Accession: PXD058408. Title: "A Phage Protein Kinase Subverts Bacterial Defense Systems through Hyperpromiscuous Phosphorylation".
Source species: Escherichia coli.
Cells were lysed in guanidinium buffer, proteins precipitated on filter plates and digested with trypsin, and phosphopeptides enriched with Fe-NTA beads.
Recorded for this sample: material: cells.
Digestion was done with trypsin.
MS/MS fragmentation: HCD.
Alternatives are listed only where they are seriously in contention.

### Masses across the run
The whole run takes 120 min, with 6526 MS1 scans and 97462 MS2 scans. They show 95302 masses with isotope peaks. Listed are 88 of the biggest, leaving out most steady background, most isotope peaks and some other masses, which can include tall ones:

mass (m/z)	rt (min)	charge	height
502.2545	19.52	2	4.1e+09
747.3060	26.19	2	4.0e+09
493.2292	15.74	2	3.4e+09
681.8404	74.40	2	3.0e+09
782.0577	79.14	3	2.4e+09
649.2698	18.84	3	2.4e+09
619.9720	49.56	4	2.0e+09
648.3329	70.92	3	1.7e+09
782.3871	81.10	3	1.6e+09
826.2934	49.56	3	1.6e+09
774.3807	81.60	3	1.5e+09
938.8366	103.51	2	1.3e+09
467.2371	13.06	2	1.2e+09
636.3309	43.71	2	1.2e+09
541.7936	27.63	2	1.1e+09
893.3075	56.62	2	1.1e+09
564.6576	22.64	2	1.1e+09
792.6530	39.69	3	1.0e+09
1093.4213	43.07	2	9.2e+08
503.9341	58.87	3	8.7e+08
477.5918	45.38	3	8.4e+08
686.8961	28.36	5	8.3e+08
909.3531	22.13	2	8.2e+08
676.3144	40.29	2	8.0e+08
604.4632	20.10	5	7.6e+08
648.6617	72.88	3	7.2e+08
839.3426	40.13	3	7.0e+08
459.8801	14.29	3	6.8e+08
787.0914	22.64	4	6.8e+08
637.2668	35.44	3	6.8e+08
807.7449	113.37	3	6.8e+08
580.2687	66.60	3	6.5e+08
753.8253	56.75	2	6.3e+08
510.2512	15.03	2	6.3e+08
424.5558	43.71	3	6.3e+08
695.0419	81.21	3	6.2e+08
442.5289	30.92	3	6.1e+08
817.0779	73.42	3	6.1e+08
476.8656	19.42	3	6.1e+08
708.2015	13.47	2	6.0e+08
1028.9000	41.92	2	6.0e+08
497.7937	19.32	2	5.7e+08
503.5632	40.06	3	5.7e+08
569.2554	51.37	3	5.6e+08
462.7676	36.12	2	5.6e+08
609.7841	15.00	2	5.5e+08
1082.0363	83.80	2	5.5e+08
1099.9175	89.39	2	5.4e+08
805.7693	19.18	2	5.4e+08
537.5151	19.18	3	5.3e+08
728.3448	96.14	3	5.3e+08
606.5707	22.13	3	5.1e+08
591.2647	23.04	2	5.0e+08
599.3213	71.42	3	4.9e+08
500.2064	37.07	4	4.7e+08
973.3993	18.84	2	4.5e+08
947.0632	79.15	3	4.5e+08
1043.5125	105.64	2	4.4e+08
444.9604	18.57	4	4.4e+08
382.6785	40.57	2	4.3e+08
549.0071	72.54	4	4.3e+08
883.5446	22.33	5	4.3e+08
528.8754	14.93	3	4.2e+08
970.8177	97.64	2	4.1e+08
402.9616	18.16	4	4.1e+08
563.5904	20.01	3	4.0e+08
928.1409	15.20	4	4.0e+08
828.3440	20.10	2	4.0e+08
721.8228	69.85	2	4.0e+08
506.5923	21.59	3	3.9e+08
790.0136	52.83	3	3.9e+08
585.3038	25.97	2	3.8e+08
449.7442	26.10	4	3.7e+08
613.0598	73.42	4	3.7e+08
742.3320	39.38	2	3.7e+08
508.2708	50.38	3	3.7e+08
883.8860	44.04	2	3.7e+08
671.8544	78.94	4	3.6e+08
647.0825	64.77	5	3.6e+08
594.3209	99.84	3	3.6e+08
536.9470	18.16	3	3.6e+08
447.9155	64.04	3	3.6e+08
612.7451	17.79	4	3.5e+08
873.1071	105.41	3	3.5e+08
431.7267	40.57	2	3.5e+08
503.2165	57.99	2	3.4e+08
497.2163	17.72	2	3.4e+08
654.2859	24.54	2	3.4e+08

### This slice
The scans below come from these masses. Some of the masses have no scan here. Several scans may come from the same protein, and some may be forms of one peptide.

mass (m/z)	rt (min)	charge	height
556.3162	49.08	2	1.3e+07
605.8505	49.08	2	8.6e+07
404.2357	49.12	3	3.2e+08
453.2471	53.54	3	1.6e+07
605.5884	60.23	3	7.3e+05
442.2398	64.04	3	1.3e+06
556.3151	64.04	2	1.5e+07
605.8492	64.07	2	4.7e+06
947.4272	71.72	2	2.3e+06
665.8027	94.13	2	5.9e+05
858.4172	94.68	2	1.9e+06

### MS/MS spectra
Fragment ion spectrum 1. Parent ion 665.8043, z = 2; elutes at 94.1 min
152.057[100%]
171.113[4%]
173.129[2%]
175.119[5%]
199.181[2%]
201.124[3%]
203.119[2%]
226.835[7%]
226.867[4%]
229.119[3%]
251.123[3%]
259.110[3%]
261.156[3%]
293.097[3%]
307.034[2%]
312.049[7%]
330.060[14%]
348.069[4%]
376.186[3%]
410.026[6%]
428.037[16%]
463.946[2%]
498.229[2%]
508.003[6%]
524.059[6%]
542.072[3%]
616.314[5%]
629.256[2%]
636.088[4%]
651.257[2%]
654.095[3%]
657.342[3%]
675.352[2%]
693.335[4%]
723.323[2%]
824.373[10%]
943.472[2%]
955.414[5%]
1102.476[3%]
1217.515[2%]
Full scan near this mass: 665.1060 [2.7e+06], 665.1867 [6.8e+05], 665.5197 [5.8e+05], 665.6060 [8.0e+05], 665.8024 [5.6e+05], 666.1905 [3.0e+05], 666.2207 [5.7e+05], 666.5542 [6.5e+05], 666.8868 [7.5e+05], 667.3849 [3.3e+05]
Rank 1: LDFMMQEFNR
Match confidence: fairly confident
Fragment annotation:
824.373: y6
955.414: y7
175.119: y1
693.335: y5
229.119: b2
201.124: a2
1102.476: y8
376.186: b3
1217.515: y9

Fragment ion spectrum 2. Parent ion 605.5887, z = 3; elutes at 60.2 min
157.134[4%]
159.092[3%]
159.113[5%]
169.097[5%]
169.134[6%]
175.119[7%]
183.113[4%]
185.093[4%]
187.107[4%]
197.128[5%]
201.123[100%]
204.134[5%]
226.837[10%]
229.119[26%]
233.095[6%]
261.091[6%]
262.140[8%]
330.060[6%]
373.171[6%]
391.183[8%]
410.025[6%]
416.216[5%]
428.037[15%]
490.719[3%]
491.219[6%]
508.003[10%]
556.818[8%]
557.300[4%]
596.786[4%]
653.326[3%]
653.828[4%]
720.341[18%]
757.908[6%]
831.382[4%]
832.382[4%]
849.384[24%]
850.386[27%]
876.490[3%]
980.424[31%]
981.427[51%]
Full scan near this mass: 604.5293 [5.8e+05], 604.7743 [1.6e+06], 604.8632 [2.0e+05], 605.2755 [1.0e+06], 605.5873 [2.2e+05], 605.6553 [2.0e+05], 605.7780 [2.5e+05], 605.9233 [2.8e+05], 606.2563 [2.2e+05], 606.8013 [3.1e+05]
Rank 1: VSSPVSTMMAC[Glutathione]PDGK
Match confidence: doubtful
Fragment annotation:
169.097: b2-H2O
204.134: y2
159.113: a2
416.216: y4
187.107: b2
557.300: b6

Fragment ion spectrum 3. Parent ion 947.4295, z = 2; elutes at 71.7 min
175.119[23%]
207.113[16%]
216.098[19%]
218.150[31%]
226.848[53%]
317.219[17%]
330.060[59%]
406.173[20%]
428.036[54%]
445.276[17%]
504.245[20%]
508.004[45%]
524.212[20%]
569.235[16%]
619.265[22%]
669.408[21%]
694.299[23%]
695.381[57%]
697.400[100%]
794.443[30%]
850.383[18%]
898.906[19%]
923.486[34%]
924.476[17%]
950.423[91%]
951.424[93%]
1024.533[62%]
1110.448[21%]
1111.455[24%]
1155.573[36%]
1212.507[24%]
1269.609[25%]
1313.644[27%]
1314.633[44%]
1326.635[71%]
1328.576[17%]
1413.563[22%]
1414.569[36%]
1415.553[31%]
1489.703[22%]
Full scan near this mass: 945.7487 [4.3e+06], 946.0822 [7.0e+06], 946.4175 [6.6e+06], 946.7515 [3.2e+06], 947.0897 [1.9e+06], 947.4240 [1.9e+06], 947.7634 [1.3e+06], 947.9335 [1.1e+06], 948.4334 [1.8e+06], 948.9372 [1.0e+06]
Rank 1: REQLGLPSSDTEISDSC[Carbamidomethyl]
Match confidence: doubtful
Fragment annotation:
697.400: b6
794.443: b7
1313.644: b12
669.408: a6

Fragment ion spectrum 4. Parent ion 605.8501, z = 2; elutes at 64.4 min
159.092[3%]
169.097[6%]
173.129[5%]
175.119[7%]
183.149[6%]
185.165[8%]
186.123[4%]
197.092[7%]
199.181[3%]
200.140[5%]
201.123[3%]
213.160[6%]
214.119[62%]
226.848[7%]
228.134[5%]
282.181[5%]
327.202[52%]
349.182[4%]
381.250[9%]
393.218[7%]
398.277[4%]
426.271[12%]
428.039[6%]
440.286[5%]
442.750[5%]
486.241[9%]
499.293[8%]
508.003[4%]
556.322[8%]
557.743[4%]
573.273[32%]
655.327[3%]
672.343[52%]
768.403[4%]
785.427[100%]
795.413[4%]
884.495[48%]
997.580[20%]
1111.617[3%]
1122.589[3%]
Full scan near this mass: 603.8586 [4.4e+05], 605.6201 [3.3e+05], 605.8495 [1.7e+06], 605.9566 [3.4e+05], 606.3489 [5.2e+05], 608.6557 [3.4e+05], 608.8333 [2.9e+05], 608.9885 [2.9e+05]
Rank 1: VNLVIVSHSSR
Match confidence: confident
Fragment annotation:
785.427: y7
214.119: b2
327.202: b3
672.343: y6
884.495: y8
573.273: y5
997.580: y9
426.271: b4
486.241: y4
499.293: y9++
185.165: LV-CO internal
175.119: y1
393.218: y7++
197.092: b2-NH3
213.160: LV internal
442.750: y8++
200.140: NL-CO internal
228.134: NL internal
440.286: NLVI internal
398.277: a4
349.182: y3
186.123: a2
768.403: y7-NH3
1111.617: y10

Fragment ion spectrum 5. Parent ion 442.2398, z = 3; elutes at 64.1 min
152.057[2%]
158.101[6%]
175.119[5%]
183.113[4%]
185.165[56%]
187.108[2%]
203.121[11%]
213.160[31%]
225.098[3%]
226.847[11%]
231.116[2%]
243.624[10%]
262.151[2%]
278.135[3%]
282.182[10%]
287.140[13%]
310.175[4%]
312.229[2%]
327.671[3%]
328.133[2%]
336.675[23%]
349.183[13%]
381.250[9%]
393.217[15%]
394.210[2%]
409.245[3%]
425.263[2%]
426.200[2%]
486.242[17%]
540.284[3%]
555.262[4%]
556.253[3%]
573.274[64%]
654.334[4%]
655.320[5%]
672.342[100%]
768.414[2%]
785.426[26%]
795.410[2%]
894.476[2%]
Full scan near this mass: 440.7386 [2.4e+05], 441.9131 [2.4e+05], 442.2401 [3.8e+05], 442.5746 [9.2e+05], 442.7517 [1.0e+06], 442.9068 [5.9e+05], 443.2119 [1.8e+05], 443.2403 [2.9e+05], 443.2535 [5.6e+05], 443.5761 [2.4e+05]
Relative to scan 4, the neutral mass is about 114.01 Da heavier. Shared peaks include that scan's y1, y3, y4, y5, y6, y7 and y7++. Shifted by that mass: that scan's b2 to 328.133 (b3 here), b4 to 540.284 (b5 here).
Rank 1: MVN[Ammonia-loss]LVIVSHSSR
Match confidence: leaning
Fragment annotation:
672.342: y6
573.274: y5
185.165: LV-CO internal
213.160: LV internal
785.426: y7
336.675: y6++
486.242: y4
393.217: y7++
349.183: y3
287.140: y5++
203.121: a2
243.624: y4++
175.119: y1
655.320: y6-NH3
555.262: y5-H2O
310.175: VN[Ammonia-loss]L internal
654.334: y6-H2O
225.098: SH internal
556.253: y5-NH3
278.135: y5-H2O++
540.284: b5
327.671: y6-H2O++
409.245: VN[Ammonia-loss]LV internal
231.116: b2
312.229: VIV internal
262.151: y2
328.133: b3
187.108: VS internal

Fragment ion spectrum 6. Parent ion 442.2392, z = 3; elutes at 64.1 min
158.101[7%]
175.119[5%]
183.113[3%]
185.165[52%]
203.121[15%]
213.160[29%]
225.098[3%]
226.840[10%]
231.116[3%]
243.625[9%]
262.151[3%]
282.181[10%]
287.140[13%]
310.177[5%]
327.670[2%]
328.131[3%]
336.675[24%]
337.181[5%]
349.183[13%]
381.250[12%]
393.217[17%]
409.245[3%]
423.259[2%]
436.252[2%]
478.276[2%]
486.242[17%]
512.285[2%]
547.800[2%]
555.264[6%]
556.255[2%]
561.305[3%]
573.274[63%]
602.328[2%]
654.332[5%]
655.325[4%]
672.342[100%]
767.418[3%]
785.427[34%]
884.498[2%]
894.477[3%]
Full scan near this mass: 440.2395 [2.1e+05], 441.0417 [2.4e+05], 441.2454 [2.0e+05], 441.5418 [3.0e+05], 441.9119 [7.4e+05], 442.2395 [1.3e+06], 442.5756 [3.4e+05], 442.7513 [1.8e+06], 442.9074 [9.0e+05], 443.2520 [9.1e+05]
Compared with scan 4, the neutral mass is about 114.01 Da heavier. The peaks in common include that scan's y1, y3, y4, y5, y6, y7, y7++ and y8. Shifted by that mass: that scan's b2 to 328.131 (b3 here).
Rank 1: MVN[Ammonia-loss]LVIVSHSSR
Match confidence: leaning
Fragment annotation:
672.342: y6
573.274: y5
185.165: LV-CO internal
785.427: y7
213.160: LV internal
336.675: y6++
393.217: y7++
486.242: y4
203.121: a2
349.183: y3
287.140: y5++
243.625: y4++
555.264: y5-H2O
175.119: y1
654.332: y6-H2O
310.177: VN[Ammonia-loss]L internal
409.245: VN[Ammonia-loss]LV internal
767.418: y7-H2O
231.116: b2
328.131: b3
262.151: y2
225.098: SH internal
884.498: y8
327.670: y6-H2O++
423.259: N[Ammonia-loss]LVI internal
547.800: y10++

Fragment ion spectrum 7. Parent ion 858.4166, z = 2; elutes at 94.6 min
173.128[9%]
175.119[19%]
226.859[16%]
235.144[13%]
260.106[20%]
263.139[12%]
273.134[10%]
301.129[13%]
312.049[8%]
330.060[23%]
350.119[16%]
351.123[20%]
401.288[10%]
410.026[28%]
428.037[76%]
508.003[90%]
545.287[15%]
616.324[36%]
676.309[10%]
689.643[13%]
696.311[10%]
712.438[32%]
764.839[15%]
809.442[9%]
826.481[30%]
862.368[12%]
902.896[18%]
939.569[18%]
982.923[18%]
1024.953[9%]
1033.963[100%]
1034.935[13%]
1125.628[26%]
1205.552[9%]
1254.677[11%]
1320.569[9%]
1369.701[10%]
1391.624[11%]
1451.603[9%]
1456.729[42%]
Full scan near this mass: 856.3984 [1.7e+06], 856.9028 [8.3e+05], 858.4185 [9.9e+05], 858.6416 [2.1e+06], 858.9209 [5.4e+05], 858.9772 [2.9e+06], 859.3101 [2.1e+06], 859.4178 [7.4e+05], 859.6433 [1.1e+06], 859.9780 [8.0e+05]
Rank 1: MQSDEGEINPVDILR
Match confidence: confident
Fragment annotation:
1456.729: y13
712.438: y6
826.481: y7
1125.628: y10
260.106: b2
175.119: y1
939.569: y8
1254.677: y11
401.288: y3
1369.701: y12

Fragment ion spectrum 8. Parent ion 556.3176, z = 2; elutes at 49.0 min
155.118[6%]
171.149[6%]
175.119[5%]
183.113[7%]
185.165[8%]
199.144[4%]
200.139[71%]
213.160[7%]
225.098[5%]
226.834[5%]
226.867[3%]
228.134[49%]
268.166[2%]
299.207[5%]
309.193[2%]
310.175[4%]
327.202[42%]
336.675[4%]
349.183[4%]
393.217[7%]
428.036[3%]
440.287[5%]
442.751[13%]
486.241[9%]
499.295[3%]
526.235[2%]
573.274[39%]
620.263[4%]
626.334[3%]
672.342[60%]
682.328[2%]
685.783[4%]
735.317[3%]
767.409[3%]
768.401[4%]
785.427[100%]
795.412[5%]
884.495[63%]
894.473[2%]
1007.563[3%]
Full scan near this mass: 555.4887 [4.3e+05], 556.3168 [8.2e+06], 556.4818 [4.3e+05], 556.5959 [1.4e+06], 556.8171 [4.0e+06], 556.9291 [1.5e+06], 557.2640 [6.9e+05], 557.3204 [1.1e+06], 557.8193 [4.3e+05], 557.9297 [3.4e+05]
Relative to scan 4, this peptide measures about 99.07 Da lighter. Recurring here: that scan's y4, y5, y6, y7, y7++, y8, y8++ and y9++. Shifted by that mass: scan 4's b3 to 228.134 (b2 here), b4 to 327.202 (b3 here).
Rank 1: NLVIVSHSSR
Match confidence: confident
Fragment annotation:
785.427: y7
200.139: a2
884.495: y8
672.342: y6
228.134: b2
327.202: b3
573.274: y5
442.751: y8++
486.241: y4
185.165: LV-CO internal
393.217: y7++
213.160: LV internal
440.287: b4
225.098: SH internal
175.119: y1
299.207: a3
349.183: y3
768.401: y7-NH3
336.675: y6++
310.175: b3-NH3
767.409: y7-H2O
499.295: y9++
309.193: b3-H2O

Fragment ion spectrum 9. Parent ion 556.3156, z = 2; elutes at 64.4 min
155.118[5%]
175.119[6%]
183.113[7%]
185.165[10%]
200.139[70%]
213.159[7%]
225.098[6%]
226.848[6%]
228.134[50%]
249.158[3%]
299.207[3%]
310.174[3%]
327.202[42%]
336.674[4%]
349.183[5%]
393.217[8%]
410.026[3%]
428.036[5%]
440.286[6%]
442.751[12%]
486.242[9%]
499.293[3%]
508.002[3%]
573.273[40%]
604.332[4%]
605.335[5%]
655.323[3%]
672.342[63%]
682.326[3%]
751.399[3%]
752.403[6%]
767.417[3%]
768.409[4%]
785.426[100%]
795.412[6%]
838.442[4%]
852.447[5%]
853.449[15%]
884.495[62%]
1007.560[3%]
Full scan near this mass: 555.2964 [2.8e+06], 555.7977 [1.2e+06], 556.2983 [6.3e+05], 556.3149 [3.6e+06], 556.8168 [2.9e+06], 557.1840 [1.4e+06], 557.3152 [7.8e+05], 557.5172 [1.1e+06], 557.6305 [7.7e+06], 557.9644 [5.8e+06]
The same precursor as scan 8, but 15 min later. Recurring here: that scan's y5, y6, y6++, y7, y7++, y8, y8++ and y9++.
Rank 1: NLVIVSHSSR
Match confidence: confident
Fragment annotation:
785.426: y7
200.139: a2
672.342: y6
884.495: y8
228.134: b2
327.202: b3
573.273: y5
442.751: y8++
185.165: LV-CO internal
486.242: y4
393.217: y7++
213.159: LV internal
440.286: b4
225.098: SH internal
175.119: y1
349.183: y3
336.674: y6++
310.174: b3-NH3
499.293: y9++
299.207: a3
767.417: y7-H2O

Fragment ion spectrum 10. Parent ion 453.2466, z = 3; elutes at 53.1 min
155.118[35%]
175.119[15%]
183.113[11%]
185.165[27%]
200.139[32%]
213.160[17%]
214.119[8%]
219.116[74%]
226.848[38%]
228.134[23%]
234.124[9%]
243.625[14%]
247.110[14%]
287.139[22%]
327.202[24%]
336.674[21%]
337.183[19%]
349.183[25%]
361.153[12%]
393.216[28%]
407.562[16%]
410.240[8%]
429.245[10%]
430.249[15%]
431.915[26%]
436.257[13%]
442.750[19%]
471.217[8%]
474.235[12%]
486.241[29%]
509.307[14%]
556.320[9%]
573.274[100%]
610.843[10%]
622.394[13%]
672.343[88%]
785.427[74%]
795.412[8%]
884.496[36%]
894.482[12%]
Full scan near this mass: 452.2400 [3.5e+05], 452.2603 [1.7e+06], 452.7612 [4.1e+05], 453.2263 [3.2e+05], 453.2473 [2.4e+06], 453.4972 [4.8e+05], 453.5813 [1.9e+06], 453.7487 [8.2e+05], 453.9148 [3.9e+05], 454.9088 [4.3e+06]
Relative to scan 4, this peptide measures about 147.03 Da heavier. Recurring here: that scan's y3, y4, y5, y6, y7, y7++, y8 and y8++. Moved by the same mass: scan 4's b2 to 361.153 (b3 here), b3 to 474.235 (b4 here).
Rank 1: M[Oxidation]VNLVIVSHSSR
Match confidence: confident
Fragment annotation:
573.274: y5
672.343: y6
785.427: y7
219.116: a2
884.496: y8
200.139: NL-CO internal
486.241: y4
393.216: y7++
185.165: LV-CO internal
431.915: parent-CH4SO+++
349.183: y3
327.202: VNL internal
228.134: NL internal
287.139: y5++
336.674: y6++
442.750: y8++
213.160: LV internal
175.119: y1
509.307: b5-CH4SO
243.625: y4++
247.110: b2
622.394: b6-CH4SO
361.153: b3
474.235: b4
183.113: b2-CH4SO
556.320: y10++
214.119: VN internal
410.240: b4-CH4SO

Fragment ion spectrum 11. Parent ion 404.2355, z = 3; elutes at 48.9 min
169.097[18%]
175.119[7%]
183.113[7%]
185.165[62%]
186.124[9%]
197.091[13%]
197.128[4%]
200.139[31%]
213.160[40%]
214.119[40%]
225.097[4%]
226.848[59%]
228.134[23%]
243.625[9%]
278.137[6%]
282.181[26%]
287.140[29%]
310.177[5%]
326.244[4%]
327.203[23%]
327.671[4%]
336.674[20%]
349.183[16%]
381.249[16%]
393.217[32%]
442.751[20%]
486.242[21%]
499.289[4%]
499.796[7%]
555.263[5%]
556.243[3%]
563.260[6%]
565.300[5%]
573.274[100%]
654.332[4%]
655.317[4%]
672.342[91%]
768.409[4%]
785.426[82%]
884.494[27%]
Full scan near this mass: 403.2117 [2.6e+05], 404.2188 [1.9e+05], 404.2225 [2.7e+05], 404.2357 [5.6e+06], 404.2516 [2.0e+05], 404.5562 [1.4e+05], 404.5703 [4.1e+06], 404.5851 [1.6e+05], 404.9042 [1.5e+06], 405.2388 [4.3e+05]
The same neutral mass as scan 4, at another charge, but 16 min earlier. Recurring here: that scan's y4, y5, y6, y7, y7++, y8, y8++ and y9++.
Rank 1: VNLVIVSHSSR
Match confidence: confident
Fragment annotation:
573.274: y5
672.342: y6
785.426: y7
185.165: LV-CO internal
213.160: LV internal
214.119: b2
393.217: y7++
200.139: NL-CO internal
287.140: y5++
884.494: y8
327.203: b3
228.134: NL internal
486.242: y4
442.751: y8++
336.674: y6++
349.183: y3
197.091: b2-NH3
243.625: y4++
186.124: a2
175.119: y1
278.137: y5-H2O++
310.177: b3-NH3
555.263: y5-H2O
654.332: y6-H2O
326.244: LVI internal
655.317: y6-NH3
225.097: SH internal
327.671: y6-H2O++
499.289: y9++
556.243: y5-NH3

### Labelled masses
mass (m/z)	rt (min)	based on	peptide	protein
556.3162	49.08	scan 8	NLVIVSHSSR	dhaM
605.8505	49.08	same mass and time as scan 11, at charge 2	VNLVIVSHSSR	dhaM
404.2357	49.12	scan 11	VNLVIVSHSSR	dhaM
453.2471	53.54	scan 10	M[Oxidation]VNLVIVSHSSR	dhaM
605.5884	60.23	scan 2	VSSPVSTMMAC[Glutathione]PDGK (only a guess)	eco, if the peptide is right
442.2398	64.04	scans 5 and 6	MVN[Ammonia-loss]LVIVSHSSR (uncertain)	dhaM, if the peptide is right
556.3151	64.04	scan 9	NLVIVSHSSR	dhaM
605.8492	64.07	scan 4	VNLVIVSHSSR	dhaM
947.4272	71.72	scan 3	REQLGLPSSDTEISDSC[Carbamidomethyl] (only a guess)	a variant or close relative of dhaM, if the peptide is right
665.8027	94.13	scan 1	LDFMMQEFNR	yicC
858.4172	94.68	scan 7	MQSDEGEINPVDILR	yicC

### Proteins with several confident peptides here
- Scans 1 and 7: 2 peptides of Endoribonuclease YicC (yicC, P23839). These scans cover residues 97-111 and 242-251 of its 287 residues.
- Scans 4, 8, 9, 10 and 11: 3 peptides of PEP-dependent dihydroxyacetone kinase, phosphoryl donor subunit DhaM (dhaM, P37349). These scans cover residues 1-12 of its 472 residues. Scans 3, 5 and 6 may belong here too.